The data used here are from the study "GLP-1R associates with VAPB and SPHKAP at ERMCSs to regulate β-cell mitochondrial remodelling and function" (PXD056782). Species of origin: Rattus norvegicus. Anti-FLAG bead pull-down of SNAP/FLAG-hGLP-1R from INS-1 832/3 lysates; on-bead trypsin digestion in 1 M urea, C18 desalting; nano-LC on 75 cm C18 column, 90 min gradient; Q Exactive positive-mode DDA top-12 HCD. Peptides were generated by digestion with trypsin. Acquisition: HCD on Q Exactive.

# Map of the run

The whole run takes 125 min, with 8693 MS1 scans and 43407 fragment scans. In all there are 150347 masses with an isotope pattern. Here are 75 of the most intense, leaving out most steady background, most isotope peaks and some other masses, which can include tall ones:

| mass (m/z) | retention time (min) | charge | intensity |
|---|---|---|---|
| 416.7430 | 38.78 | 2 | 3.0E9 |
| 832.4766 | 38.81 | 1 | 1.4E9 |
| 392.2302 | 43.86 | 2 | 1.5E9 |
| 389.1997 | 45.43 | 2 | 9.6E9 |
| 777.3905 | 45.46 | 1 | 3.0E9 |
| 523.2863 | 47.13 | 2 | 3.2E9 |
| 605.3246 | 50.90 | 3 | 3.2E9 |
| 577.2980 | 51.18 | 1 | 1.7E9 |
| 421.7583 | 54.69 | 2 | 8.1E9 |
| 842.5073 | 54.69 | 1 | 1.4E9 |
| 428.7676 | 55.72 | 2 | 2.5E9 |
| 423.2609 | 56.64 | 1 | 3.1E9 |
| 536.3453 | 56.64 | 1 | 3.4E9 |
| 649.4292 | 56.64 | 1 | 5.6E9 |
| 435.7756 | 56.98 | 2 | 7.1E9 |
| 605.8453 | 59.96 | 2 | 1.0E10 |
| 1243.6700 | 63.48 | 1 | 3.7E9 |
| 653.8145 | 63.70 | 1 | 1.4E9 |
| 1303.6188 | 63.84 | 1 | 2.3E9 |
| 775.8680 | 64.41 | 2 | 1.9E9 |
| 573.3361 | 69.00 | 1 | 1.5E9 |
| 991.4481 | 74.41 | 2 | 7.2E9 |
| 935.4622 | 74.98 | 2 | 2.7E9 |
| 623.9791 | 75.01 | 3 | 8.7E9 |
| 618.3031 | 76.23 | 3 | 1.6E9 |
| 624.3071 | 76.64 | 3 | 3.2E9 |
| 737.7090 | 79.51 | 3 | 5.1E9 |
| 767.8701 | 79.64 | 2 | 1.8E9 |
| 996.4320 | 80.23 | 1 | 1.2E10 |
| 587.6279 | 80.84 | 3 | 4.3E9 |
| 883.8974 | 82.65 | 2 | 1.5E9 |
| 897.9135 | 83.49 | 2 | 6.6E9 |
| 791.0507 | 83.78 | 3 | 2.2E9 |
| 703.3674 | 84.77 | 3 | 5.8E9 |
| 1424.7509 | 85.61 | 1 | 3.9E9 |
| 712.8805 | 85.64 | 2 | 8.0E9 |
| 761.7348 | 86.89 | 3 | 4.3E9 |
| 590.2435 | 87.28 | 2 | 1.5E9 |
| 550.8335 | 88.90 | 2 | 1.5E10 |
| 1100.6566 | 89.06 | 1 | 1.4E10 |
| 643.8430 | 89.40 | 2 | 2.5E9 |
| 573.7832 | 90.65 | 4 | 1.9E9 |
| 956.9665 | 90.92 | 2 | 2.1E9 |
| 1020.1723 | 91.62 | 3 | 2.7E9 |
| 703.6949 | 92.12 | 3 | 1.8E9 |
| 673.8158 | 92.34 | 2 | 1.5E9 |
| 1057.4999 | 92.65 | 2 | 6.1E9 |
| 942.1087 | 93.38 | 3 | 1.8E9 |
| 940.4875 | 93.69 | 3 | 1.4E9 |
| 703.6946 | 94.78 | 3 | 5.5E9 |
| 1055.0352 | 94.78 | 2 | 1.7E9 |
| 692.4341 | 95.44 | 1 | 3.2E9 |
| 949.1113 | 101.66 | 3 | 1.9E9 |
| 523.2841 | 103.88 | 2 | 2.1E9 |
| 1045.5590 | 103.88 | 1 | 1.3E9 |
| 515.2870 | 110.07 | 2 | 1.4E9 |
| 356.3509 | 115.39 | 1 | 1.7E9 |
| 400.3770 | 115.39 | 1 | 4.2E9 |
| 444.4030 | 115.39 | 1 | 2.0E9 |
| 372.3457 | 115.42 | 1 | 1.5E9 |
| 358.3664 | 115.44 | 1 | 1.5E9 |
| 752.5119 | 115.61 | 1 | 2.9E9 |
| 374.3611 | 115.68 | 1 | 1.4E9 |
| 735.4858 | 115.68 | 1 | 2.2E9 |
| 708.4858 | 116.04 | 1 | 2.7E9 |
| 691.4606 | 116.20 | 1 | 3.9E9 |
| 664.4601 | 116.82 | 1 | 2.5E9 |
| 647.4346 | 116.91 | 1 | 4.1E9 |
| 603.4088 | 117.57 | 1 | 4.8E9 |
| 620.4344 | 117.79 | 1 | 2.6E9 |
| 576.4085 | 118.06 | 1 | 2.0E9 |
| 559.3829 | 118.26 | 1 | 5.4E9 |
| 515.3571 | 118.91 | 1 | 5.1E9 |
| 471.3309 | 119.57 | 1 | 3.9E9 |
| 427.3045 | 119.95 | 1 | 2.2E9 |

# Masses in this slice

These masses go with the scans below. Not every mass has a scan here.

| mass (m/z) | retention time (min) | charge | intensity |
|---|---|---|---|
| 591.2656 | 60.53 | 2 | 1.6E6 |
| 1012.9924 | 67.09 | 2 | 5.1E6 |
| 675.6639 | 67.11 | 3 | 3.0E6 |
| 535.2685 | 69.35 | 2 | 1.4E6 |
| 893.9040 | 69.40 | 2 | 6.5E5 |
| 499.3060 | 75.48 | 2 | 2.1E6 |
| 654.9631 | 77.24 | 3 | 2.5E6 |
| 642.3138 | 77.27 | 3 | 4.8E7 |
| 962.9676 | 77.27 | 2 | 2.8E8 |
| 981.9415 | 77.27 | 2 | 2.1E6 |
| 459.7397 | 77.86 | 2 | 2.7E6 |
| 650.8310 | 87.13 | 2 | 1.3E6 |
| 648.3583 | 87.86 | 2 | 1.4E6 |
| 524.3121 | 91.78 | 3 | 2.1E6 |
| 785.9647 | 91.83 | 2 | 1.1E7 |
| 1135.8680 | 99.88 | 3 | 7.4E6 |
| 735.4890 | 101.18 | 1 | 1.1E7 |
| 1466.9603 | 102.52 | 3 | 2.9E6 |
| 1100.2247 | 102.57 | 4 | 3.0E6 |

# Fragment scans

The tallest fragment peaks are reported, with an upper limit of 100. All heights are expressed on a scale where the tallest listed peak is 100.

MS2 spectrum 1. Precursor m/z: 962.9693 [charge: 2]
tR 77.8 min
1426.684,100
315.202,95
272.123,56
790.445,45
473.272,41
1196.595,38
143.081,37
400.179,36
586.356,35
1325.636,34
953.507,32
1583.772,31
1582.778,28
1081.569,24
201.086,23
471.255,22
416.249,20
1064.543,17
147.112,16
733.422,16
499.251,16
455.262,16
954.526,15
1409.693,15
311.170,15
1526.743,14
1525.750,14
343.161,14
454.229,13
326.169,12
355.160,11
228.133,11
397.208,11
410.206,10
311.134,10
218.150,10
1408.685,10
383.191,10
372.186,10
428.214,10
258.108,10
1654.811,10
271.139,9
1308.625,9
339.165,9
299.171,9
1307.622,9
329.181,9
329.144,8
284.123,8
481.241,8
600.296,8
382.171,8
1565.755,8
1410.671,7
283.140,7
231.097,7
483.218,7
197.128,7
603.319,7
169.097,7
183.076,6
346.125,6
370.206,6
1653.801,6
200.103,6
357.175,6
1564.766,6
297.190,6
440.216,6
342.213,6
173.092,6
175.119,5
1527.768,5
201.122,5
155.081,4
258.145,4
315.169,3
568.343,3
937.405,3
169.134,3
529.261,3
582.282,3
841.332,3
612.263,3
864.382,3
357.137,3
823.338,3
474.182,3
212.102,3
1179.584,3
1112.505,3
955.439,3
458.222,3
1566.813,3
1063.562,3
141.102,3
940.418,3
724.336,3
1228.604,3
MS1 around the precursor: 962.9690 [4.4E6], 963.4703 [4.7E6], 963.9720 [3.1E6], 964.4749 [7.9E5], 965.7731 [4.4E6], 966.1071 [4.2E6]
Fragment annotation:
141.102: internal-PA-CO
143.081: b2
147.112: y1
169.097: internal-PA
173.092: internal-AE-CO
183.076: internal-AE-H2O
201.086: internal-AE
201.122: y2-NH3
218.150: y2
228.133: internal-AGV
231.097: internal-TE
258.108: internal-EAG
258.145: internal-GVT
272.123: b3
297.190: y3-H2O
315.169: a4
315.202: y3
329.144: internal-AEAG
329.181: internal-AGVT
343.161: b4
346.125: internal-TED
357.175: internal-EAGV
372.186: a5
382.171: b5-H2O
400.179: b5
416.249: y4
455.262: y5-H2O
471.255: a6
473.272: y5
474.182: internal-TEDQ
481.241: b6-H2O
499.251: b6
568.343: y6-H2O
582.282: b7-H2O
586.356: y6
600.296: b7
733.422: y7
790.445: y8
953.507: y9
1063.562: y10-H2O
1064.543: y10-NH3
1081.569: y10
1196.595: y11
1307.622: y12-H2O
1308.625: y12-H2O M+1
1325.636: y12
1408.685: y13-H2O
1409.693: y13-H2O M+1
1426.684: y13
1525.750: y14
1526.743: y14 M+1
1564.766: y15-H2O
1565.755: y15-NH3
1582.778: y15
1583.772: y15 M+1
1653.801: y16
1654.811: y16 M+1
Potential peptides:
1. AAEAGVTEDQYGFLGTPAK - 99%

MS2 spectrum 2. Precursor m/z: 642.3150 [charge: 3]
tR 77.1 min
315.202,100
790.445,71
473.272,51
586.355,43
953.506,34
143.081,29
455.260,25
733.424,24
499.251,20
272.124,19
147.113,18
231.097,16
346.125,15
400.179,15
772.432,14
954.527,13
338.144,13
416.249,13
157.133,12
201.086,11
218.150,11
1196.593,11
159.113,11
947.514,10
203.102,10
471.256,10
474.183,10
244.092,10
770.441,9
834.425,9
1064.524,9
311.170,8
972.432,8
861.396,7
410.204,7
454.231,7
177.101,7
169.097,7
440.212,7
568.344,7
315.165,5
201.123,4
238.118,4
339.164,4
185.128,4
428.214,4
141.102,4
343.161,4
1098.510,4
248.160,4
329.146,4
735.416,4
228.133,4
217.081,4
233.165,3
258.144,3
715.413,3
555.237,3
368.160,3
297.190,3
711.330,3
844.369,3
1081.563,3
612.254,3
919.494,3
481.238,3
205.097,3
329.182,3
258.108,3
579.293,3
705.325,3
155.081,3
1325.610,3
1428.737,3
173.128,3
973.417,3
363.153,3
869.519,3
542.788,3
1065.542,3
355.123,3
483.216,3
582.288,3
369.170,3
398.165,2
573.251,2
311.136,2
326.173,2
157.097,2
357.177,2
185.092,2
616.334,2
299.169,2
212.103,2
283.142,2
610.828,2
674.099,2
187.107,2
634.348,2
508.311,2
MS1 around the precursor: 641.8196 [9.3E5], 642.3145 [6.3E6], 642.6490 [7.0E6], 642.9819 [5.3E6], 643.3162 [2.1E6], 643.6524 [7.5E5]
Same neutral mass as scan 1, in a different charge state. Recurring here: that scan's y4, y5, y6, y7, y8, y9, y10 and y11.
Fragment annotation:
141.102: internal-PA-CO
143.081: b2
147.113: y1
157.097: internal-GV
169.097: internal-PA
177.101: internal-GF-CO
201.086: internal-AE
201.123: y2-NH3
203.102: internal-TE-CO
205.097: internal-GF
218.150: y2
228.133: y5-H2O++
231.097: internal-TE
244.092: internal-DQ
258.108: internal-EAG
258.144: internal-GVT
272.124: b3
297.190: y3-H2O
315.165: a4
315.202: y3
329.146: internal-AEAG
329.182: internal-AGVT
343.161: b4
346.125: internal-TED
357.177: internal-EAGV
368.160: internal-YGF
400.179: b5
416.249: y4
455.260: y5-H2O
471.256: a6
473.272: y5
474.183: internal-TEDQ
481.238: b6-H2O
499.251: b6
568.344: y6-H2O
582.288: b7-H2O
586.355: y6
705.325: y13-NH3++
711.330: b8-H2O
715.413: y7-H2O
733.424: y7
772.432: y8-H2O
790.445: y8
844.369: b9
953.506: y9
972.432: b10
1081.563: y10
1196.593: y11
Potential peptides:
1. AAEAGVTEDQYGFLGTPAK - 99%

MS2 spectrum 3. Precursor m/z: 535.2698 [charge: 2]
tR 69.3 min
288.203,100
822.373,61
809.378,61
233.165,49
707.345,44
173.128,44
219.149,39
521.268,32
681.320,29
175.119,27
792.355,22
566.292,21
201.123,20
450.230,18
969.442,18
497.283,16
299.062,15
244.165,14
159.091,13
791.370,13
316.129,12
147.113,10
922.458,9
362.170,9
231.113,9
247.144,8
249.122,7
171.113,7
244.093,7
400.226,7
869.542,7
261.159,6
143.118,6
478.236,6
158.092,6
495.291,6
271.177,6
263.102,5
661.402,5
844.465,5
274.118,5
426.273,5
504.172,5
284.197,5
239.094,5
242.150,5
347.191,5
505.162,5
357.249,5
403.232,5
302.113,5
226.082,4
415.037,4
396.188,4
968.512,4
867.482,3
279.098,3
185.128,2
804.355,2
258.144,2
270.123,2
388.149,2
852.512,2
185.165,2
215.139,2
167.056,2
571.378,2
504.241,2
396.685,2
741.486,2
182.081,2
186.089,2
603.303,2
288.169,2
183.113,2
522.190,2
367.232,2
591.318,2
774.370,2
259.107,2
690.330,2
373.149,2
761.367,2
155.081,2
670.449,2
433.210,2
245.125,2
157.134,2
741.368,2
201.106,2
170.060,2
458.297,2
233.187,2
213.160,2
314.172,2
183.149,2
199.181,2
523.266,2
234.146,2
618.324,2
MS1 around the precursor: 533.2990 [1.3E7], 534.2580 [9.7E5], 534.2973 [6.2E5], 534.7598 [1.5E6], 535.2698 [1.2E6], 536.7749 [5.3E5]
Fragment annotation:
158.092: y1-NH3
175.119: y1
233.165: a2
261.159: b2
271.177: y2-NH3
288.203: y2
396.188: y6-H2O++
403.232: y3
504.241: b4
566.292: y4
681.320: y5
791.370: y6-H2O
792.355: y6-NH3
809.378: y6
922.458: y7
Potential peptides:
1. FLQDYDIR - 99%

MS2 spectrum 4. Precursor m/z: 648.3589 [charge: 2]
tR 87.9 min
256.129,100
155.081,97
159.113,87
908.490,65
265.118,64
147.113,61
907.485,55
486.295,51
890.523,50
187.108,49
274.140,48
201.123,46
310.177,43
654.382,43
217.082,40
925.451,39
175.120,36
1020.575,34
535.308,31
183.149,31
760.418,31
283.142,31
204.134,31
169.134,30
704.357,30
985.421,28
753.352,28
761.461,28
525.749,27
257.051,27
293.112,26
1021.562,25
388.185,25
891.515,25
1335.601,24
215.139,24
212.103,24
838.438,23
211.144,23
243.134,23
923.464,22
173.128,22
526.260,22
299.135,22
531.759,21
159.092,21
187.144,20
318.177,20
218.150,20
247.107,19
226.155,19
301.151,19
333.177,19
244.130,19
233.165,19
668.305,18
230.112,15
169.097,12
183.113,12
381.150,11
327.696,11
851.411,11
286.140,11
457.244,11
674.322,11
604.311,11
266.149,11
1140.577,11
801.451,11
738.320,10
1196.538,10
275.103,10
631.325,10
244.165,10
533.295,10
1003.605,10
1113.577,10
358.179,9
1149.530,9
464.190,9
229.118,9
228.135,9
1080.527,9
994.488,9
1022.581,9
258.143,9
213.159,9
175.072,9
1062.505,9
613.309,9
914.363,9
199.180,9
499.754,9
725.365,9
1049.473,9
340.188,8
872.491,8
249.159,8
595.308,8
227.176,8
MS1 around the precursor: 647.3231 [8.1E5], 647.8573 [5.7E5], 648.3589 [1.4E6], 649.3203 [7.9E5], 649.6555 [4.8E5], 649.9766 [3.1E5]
Fragment annotation:
147.113: y1
265.118: a2
275.103: b2-H2O
293.112: b2
388.185: b3-H2O
535.308: y5
890.523: y8
1003.605: y9
Potential peptides:
1. EYIEIITSSIK - 50%
2. something else - 50%

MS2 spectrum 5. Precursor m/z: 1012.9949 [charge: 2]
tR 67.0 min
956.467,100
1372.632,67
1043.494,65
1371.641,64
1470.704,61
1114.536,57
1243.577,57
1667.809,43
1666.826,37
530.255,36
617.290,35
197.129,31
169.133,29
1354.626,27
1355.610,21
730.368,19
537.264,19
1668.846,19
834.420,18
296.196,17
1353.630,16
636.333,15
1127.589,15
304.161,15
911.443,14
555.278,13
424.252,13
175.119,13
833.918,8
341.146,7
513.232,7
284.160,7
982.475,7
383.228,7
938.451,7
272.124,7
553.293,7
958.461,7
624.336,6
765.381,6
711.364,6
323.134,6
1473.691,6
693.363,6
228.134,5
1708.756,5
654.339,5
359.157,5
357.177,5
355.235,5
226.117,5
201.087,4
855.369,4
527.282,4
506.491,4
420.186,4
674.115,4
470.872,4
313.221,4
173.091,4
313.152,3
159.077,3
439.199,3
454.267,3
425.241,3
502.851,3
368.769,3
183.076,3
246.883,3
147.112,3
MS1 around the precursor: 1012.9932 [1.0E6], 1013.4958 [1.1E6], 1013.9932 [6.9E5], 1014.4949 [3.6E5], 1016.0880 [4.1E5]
Fragment annotation:
159.077: internal-AS
169.133: internal-PV-CO
173.091: a2
175.119: y1
183.076: b2-H2O
197.129: internal-PV
201.087: b2
228.134: internal-VQ
272.124: b3
284.160: internal-SPV
296.196: internal-PVV
304.161: y2
341.146: b4-H2O
357.177: internal-VQE
359.157: b4
383.228: internal-SPVV
424.252: internal-PVVQ
513.232: y4-NH3
527.282: a6
530.255: y4
537.264: b6-H2O
555.278: b6
617.290: y5
624.336: internal-PVVQEA
636.333: b7-H2O
654.339: b7
730.368: y6
765.381: b8-NH3
833.918: y15++
911.443: b9
938.451: y8-H2O
956.467: y8
982.475: b10
1043.494: y9
1114.536: y10
1243.577: y11
1353.630: y12-H2O
1354.626: y12-NH3
1371.641: y12
1470.704: y13
1666.826: y15
Potential peptides:
1. EAASPVVQEASPELSPEER - 99%

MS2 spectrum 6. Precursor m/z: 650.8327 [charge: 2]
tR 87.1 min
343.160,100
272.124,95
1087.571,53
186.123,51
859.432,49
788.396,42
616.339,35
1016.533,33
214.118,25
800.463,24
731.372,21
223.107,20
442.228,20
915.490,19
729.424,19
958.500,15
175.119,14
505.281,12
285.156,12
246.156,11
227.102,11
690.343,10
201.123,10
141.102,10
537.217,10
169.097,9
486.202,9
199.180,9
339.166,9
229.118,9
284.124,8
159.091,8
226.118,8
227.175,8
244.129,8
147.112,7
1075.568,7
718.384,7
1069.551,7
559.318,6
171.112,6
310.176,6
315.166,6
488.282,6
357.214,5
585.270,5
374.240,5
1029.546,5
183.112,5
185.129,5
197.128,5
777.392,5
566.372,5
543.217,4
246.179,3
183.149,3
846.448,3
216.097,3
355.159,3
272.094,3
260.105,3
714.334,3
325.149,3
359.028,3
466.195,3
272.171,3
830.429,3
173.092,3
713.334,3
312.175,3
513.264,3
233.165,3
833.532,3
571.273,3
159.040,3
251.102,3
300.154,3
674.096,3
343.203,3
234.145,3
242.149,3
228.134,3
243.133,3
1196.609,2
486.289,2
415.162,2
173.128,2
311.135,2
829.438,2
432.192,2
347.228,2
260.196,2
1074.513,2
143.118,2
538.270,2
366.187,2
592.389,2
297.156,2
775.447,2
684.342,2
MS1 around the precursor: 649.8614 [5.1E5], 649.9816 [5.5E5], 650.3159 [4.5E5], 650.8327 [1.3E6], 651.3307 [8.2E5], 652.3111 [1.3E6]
Fragment annotation:
147.112: y1
159.040: b1
226.118: internal-AGP
228.134: internal-VAG
242.149: internal-AVA
244.129: a2
246.179: y2
272.124: b2
284.124: internal-GPE
315.166: a3
325.149: b3-H2O
343.160: b3
355.159: internal-AGPE
357.214: y3-NH3
366.187: y6++
374.240: y3
415.162: internal-GPEM
442.228: b4
486.202: internal-PEMQ
505.281: y4
513.264: b5
585.270: internal-PEMQV
731.372: y6
788.396: y7
859.432: y8
958.500: y9
1029.546: y10
Potential peptides:
1. [Carbamyl]-DLAVAGPEMQVK - 85%
2. something else - 15%

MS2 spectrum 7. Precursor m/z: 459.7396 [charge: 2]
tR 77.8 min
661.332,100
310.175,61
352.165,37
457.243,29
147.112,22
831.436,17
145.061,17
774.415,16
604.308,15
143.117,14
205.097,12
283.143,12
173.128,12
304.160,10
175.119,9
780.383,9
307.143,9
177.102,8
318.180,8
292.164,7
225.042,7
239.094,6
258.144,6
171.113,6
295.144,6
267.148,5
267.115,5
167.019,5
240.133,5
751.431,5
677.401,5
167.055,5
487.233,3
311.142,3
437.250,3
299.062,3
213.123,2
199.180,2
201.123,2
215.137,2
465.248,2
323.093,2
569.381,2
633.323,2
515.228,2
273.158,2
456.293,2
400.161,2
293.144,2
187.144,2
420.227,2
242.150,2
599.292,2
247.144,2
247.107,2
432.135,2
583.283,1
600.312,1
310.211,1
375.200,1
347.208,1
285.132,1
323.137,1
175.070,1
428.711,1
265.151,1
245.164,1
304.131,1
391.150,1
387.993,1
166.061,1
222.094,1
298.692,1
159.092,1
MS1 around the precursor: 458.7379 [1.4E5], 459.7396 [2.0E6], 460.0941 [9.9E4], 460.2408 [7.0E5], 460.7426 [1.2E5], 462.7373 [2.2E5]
Fragment annotation:
143.117: internal-GL-CO
145.061: b2
147.112: y1
171.113: internal-GL
177.102: internal-GF-CO
205.097: internal-GF
240.133: b3-H2O
258.144: b3
267.148: internal-FF-CO
292.164: y2-H2O
295.144: internal-FF
310.175: y2
318.180: internal-LGF
352.165: internal-GFF
375.200: internal-GLGF
457.243: y3
465.248: internal-LGFF
515.228: internal-GFFY
604.308: y4
661.332: y5
774.415: y6
831.436: y7
Potential peptides:
1. SGLGFFYK - 99%

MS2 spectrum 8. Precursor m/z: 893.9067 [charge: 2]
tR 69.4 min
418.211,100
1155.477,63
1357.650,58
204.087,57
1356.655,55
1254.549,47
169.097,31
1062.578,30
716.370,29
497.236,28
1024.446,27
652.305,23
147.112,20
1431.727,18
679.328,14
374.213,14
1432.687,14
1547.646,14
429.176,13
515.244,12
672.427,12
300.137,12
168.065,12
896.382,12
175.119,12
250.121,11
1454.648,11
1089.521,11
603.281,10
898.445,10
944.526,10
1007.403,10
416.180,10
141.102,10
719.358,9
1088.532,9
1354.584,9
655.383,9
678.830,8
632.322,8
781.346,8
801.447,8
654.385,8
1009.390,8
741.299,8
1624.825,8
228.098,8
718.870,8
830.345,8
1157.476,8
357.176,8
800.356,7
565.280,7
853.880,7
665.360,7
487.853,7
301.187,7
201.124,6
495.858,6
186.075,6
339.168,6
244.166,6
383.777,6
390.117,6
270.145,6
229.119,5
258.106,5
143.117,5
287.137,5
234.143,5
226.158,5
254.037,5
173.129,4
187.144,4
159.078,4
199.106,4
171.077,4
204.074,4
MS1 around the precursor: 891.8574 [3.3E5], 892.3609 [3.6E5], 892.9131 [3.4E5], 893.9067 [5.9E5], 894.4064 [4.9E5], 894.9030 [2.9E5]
Fragment annotation:
147.112: y1
159.078: b2
228.098: b3-H2O
250.121: y2
416.180: b5-H2O
418.211: y4
515.244: b6-H2O
565.280: y5
632.322: b7
652.305: y6
781.346: y7
896.382: y8
1007.403: y9-NH3
1024.446: y9
1155.477: y10
1254.549: y11
1454.648: y13
Potential peptides:
1. ASSSTVVMQDESFPACK - 99%

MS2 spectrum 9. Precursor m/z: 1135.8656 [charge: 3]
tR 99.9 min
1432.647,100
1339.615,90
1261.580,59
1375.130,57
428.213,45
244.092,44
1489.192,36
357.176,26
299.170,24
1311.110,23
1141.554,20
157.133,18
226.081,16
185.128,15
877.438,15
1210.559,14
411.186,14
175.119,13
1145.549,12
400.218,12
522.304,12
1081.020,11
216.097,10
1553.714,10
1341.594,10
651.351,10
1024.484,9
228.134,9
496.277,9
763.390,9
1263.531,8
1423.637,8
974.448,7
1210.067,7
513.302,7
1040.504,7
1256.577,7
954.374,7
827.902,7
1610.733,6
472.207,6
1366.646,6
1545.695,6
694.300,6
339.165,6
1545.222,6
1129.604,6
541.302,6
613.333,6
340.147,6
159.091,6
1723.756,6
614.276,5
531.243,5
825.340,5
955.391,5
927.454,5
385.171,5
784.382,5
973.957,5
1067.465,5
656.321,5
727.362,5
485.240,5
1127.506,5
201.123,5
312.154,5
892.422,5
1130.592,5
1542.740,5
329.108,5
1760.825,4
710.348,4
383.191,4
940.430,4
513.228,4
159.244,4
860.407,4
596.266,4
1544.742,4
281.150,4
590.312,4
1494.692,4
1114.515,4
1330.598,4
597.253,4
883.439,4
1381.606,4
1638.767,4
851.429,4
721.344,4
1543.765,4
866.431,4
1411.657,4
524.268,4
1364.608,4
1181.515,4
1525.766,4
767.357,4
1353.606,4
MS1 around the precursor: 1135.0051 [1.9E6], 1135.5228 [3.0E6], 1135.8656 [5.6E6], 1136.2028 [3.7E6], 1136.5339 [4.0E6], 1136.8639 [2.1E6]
Fragment annotation:
157.133: a2
175.119: y1
185.128: b2
216.097: internal-NE-CO
226.081: internal-NE-H2O
228.134: internal-LN
244.092: internal-NE
299.170: b3
339.165: internal-LNE-H2O
357.176: internal-LNE
400.218: a4
411.186: b4-NH3
428.213: b4
472.207: internal-NEID
513.302: a5
522.304: y4
524.268: b5-NH3
541.302: b5
651.351: y5
656.321: b6
727.362: b7
763.390: y12++
767.357: b8-NH3
784.382: b8
827.902: y13++
860.407: y7-NH3
866.431: b9-NH3
877.438: y7
892.422: y14++
973.957: y15++
1024.484: y16++
1040.504: y8
1081.020: y17++
1141.554: y9
1145.549: y18++
1210.067: y19++
1210.559: y19++ M+1
1256.577: y10
1261.580: y20++
1311.110: y21++
1330.598: y22-H2O++
1339.615: y22++
1375.130: y23++
1423.637: y24-H2O++
1432.647: y24++
1489.192: y25++
1525.766: y12
1553.714: y26++
1610.733: y27++
Potential peptides:
1. ALNEIDAGVCEELTYEEIRDTYPEEYALR selected as M+1 - 99%

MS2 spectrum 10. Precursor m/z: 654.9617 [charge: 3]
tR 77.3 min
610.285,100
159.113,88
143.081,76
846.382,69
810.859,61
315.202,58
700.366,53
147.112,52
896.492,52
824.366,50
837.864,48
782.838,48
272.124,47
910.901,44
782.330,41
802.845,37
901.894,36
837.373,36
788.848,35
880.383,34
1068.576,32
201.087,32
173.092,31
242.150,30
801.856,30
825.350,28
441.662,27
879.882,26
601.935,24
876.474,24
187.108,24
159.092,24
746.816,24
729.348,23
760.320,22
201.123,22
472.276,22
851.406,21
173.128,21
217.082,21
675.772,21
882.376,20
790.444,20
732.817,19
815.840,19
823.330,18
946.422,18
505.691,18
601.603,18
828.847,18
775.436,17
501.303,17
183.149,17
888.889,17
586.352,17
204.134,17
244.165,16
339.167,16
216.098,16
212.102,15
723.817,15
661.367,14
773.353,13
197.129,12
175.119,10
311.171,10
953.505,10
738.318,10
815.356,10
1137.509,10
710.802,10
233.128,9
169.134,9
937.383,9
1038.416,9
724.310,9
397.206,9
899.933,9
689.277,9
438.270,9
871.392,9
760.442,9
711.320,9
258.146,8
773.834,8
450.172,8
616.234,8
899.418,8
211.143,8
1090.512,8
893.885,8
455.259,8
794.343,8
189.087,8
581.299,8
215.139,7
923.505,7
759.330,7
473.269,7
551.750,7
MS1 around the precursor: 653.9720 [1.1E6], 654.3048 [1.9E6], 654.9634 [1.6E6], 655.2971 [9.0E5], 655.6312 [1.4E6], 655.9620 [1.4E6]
Relative to scan 1, this peptide measures about 37.94 Da heavier. The peaks in common include scan 1's b2, b3, y1, y3, y5, y6, y8 and y9.
Fragment annotation:
143.081: b2
147.112: y1
201.123: y2-NH3
258.146: internal-GVT
272.124: b3
315.202: y3
455.259: y5-H2O
473.269: y5
586.352: y6
723.817: y13-H2O++
724.310: y13-NH3++
729.348: b8
732.817: y13++
773.353: y14-H2O++
773.834: y14-NH3++
790.444: y8
801.856: y15-H2O++
810.859: y15++
837.373: y16-H2O++
837.864: y16-NH3++
846.382: y16++
901.894: y17-H2O++
910.901: y17++
946.422: y18++
953.505: y9
Potential peptides:
1. AAEAGVTEDQYGFLGTPAK and a calcium ion in place of two protons (+37.947 Da), position not fixed by the fragments - 90%

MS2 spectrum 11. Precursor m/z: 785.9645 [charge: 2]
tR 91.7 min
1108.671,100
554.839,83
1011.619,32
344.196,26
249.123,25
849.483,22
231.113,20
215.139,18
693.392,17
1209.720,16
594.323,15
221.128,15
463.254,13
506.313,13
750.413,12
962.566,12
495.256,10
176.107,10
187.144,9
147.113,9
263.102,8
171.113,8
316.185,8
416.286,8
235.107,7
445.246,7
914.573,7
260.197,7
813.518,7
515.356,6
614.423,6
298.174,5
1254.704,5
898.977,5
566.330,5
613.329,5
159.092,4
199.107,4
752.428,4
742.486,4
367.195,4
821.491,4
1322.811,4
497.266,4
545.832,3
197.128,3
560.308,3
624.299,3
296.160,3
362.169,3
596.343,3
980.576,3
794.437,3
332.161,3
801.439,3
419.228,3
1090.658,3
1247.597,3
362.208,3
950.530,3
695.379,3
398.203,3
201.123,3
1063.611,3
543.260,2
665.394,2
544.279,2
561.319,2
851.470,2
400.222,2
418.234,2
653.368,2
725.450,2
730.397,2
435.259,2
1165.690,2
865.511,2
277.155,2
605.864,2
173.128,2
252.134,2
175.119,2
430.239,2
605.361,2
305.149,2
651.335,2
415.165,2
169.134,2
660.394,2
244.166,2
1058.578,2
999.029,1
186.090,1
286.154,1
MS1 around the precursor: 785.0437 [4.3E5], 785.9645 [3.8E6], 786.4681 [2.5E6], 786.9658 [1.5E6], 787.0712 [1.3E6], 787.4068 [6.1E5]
Fragment annotation:
147.113: y1
171.113: internal-TP-CO
187.144: internal-TI-CO
197.128: internal-TI-H2O
199.107: internal-TP
215.139: internal-TI
221.128: a2
231.113: b2-H2O
249.123: b2
260.197: y2
296.160: internal-TPP
298.174: internal-TIT-H2O
316.185: internal-TIT
344.196: b3-H2O
362.208: b3
367.195: internal-PPTA
398.203: internal-PTAQ
400.222: internal-TAQV
416.286: y4
435.259: a4
445.246: b4-H2O
463.254: b4
495.256: internal-PPTAQ
506.313: y10++
515.356: y5
545.832: y11-H2O++
554.839: y11++
560.308: b5
594.323: internal-PPTAQV
596.343: internal-PTAQVV
605.361: y12++
605.864: y12++ M+1
614.423: y6
725.450: y7-NH3
742.486: y7
813.518: y8
914.573: y9
1011.619: y10
1090.658: y11-H2O
1108.671: y11
1209.720: y12
1322.811: y13
Potential peptides:
1. FTITPPTAQVVGVLK - 99%

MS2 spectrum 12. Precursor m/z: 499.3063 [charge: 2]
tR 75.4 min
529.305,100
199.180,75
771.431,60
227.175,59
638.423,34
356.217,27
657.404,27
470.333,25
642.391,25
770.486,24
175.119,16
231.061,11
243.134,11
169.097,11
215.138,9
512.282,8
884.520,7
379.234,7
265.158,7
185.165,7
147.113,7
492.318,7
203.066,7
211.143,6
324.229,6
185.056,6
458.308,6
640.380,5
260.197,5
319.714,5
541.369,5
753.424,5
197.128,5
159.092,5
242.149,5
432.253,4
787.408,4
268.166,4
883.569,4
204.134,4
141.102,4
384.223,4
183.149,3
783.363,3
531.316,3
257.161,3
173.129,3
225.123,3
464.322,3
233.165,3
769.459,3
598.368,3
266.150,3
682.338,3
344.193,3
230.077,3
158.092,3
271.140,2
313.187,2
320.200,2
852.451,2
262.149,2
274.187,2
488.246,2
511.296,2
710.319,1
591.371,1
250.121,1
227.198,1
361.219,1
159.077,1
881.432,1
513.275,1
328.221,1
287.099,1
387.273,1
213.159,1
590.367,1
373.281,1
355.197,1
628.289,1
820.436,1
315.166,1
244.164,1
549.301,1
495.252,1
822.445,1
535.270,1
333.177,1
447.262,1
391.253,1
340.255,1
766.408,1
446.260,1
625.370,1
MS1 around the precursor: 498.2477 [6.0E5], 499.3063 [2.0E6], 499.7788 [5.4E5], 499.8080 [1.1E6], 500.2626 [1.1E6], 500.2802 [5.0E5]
Fragment annotation:
141.102: internal-PA-CO
158.092: y1-NH3
169.097: internal-PA
175.119: y1
183.149: internal-IP-CO
199.180: a2
211.143: internal-IP
215.138: internal-LE-CO
225.123: internal-LE-H2O
227.175: b2
243.134: internal-LE
262.149: y2
265.158: y5++
268.166: internal-PAV
313.187: y6-NH3++
328.221: a3
344.193: y3-NH3
355.197: internal-PAVS
356.217: b3
361.219: y3
432.253: y4
511.296: y5-H2O
512.282: y5-NH3
529.305: y5
625.370: y6-NH3
642.391: y6
753.424: y7-H2O
771.431: y7
884.520: y8
Potential peptides:
1. LLEIPAVSR - 99%

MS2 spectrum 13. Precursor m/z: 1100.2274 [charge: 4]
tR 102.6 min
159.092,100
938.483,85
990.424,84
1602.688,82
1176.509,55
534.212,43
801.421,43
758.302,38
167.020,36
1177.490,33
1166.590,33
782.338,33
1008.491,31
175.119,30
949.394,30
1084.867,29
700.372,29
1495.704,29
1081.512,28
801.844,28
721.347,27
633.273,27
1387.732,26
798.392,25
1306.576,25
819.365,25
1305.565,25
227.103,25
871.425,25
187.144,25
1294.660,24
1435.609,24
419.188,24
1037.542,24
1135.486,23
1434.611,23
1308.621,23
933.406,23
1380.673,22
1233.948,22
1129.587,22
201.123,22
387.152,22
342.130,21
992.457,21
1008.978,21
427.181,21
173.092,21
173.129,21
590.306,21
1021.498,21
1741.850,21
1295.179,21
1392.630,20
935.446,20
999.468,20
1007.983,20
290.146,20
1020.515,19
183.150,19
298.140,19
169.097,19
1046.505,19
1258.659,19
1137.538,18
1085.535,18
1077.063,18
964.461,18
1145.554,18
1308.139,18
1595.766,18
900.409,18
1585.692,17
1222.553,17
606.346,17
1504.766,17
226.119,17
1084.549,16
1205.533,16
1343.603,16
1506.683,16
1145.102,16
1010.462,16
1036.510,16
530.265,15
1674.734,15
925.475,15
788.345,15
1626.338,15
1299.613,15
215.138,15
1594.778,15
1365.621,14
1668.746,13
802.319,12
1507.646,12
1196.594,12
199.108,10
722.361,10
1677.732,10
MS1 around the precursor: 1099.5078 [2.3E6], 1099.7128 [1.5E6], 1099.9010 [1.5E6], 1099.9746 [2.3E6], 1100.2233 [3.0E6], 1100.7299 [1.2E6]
Fragment annotation:
159.092: imm. W
175.119: y1
290.146: y2
298.140: internal-PAE
387.152: internal-DPSS
419.188: y3
427.181: internal-PAEE
534.212: y4
590.306: b5
633.273: y5
801.844: y13++
819.365: y6
933.406: y7
949.394: b8
990.424: y8
1135.486: b9
1176.509: y9
1305.565: y10
1306.576: y10 M+1
1392.630: b12
1434.611: y11
1435.609: y11 M+1
1507.646: b13
1602.688: y13
1677.732: b15
Potential peptides:
1. NQPHIDDEWSGLN[Deamidated]GLSSADPSSDWNAPAEEWGNWVDEDR selected as M+1 - 55%
2. NQPHIDDEWSGLNGLSSADPSSDWNAPAEEWGNWVDEDR selected as M+2 - 35%

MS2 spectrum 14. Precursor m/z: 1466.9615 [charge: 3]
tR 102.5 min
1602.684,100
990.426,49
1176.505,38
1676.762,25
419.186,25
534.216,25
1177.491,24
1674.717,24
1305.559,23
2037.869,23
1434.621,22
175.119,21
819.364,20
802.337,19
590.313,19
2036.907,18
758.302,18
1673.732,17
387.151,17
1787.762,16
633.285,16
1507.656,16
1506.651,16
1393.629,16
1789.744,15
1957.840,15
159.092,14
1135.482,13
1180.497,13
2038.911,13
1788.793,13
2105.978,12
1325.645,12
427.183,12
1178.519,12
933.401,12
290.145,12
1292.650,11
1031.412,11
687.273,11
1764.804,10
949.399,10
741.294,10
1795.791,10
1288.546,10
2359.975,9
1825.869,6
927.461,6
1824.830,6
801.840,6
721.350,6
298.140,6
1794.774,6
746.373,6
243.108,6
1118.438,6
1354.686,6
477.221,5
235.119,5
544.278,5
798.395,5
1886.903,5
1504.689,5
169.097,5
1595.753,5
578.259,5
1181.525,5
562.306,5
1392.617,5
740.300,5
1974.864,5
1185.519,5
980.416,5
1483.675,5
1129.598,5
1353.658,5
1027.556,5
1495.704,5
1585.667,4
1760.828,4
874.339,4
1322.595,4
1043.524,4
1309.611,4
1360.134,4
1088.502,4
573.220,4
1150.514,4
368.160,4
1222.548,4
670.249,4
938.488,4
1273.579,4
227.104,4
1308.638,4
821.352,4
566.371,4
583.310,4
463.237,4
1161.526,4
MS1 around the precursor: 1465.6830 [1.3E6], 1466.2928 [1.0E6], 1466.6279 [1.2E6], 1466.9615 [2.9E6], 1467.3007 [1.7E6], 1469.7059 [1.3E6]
Fragment annotation:
159.092: imm. W
169.097: internal-AP
175.119: y1
235.119: internal-PH
243.108: b2
290.145: y2
298.140: internal-PAE
387.151: internal-DPSS
419.186: y3
427.183: internal-PAEE
477.221: b4
534.216: y4
562.306: a5
578.259: internal-PHIDD
590.313: b5
633.285: y5
687.273: internal-PSSDWN
801.840: y13++
802.337: b7-H2O
819.364: y6
933.401: y7
949.399: b8
990.426: y8
1118.438: b9-NH3
1135.482: b9
1176.505: y9
1180.497: y20++
1305.559: y10
1392.617: b12
1393.629: b12 M+1
1507.656: b13
1585.667: y13-NH3
1602.684: y13
1673.732: y14
1764.804: b16
1787.762: y15
1789.744: b33++
2037.869: b19
2359.975: y20
Potential peptides:
1. NQPHIDDEWSGLN[Deamidated]GLSSADPSSDWNAPAEEWGNWVDEDR selected as M+2 - 65%
2. NQPHIDDEWSGLNGLSSADPSSDWNAPAEEWGNWVDEDR selected as M+3 - 25%

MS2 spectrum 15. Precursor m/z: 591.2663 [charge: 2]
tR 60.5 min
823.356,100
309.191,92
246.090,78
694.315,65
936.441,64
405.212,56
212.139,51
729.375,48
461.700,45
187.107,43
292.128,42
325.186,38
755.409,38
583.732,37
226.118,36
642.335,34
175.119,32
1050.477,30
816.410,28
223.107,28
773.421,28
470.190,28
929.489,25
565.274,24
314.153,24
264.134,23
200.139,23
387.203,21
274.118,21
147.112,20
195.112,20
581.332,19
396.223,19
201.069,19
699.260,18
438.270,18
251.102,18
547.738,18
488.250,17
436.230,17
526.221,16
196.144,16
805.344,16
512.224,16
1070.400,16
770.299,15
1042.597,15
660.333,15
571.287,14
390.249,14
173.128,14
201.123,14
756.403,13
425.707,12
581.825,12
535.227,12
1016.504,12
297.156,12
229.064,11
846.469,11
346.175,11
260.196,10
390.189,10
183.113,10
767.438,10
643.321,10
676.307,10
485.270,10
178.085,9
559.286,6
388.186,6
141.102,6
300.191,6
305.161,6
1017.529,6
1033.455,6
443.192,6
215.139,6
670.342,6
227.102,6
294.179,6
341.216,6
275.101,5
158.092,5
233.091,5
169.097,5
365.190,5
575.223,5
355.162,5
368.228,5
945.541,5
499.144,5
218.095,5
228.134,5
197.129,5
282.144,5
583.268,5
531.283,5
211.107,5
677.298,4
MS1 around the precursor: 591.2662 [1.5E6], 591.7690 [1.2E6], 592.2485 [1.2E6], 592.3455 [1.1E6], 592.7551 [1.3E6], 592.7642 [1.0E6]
Fragment annotation:
158.092: y1-NH3
175.119: y1
218.095: a2
229.064: b2-NH3
246.090: b2
305.161: y2-NH3
436.230: y3
565.274: y4
676.307: y5-H2O
694.315: y5
805.344: y6-H2O
823.356: y6
936.441: y7
1033.455: y8-NH3
1050.477: y8
Potential peptides:
1. MNIEEENFR - 99%

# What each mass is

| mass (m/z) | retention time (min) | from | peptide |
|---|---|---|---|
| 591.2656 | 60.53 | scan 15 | MNIEEENFR |
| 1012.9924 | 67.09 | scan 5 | EAASPVVQEASPELSPEER |
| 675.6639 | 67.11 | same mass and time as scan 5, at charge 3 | EAASPVVQEASPELSPEER |
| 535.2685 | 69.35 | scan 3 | FLQDYDIR |
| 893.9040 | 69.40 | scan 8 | ASSSTVVMQDESFPACK |
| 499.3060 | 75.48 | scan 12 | LLEIPAVSR |
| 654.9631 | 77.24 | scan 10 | AAEAGVTEDQYGFLGTPAK plus a calcium ion in place of two protons (+37.947 Da), site not determined |
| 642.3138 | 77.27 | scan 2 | AAEAGVTEDQYGFLGTPAK |
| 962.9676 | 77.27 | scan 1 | AAEAGVTEDQYGFLGTPAK |
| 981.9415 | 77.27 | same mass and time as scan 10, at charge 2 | AAEAGVTEDQYGFLGTPAK + a calcium ion in place of two protons (+37.947 Da) (site open) |
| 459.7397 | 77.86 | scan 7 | SGLGFFYK |
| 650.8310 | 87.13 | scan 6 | [Carbamyl]-DLAVAGPEMQVK |
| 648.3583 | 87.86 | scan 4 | EYIEIITSSIK (uncertain) |
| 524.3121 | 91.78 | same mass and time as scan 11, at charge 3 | FTITPPTAQVVGVLK |
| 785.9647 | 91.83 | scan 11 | FTITPPTAQVVGVLK |
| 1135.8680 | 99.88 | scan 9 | ALNEIDAGVCEELTYEEIRDTYPEEYALR selected as M+1 |
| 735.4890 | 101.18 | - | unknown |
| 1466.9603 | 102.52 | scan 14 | NQPHIDDEWSGLN[Deamidated]GLSSADPSSDWNAPAEEWGNWVDEDR selected as M+2 (uncertain) |
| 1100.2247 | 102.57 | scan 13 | NQPHIDDEWSGLN[Deamidated]GLSSADPSSDWNAPAEEWGNWVDEDR selected as M+1 (uncertain) |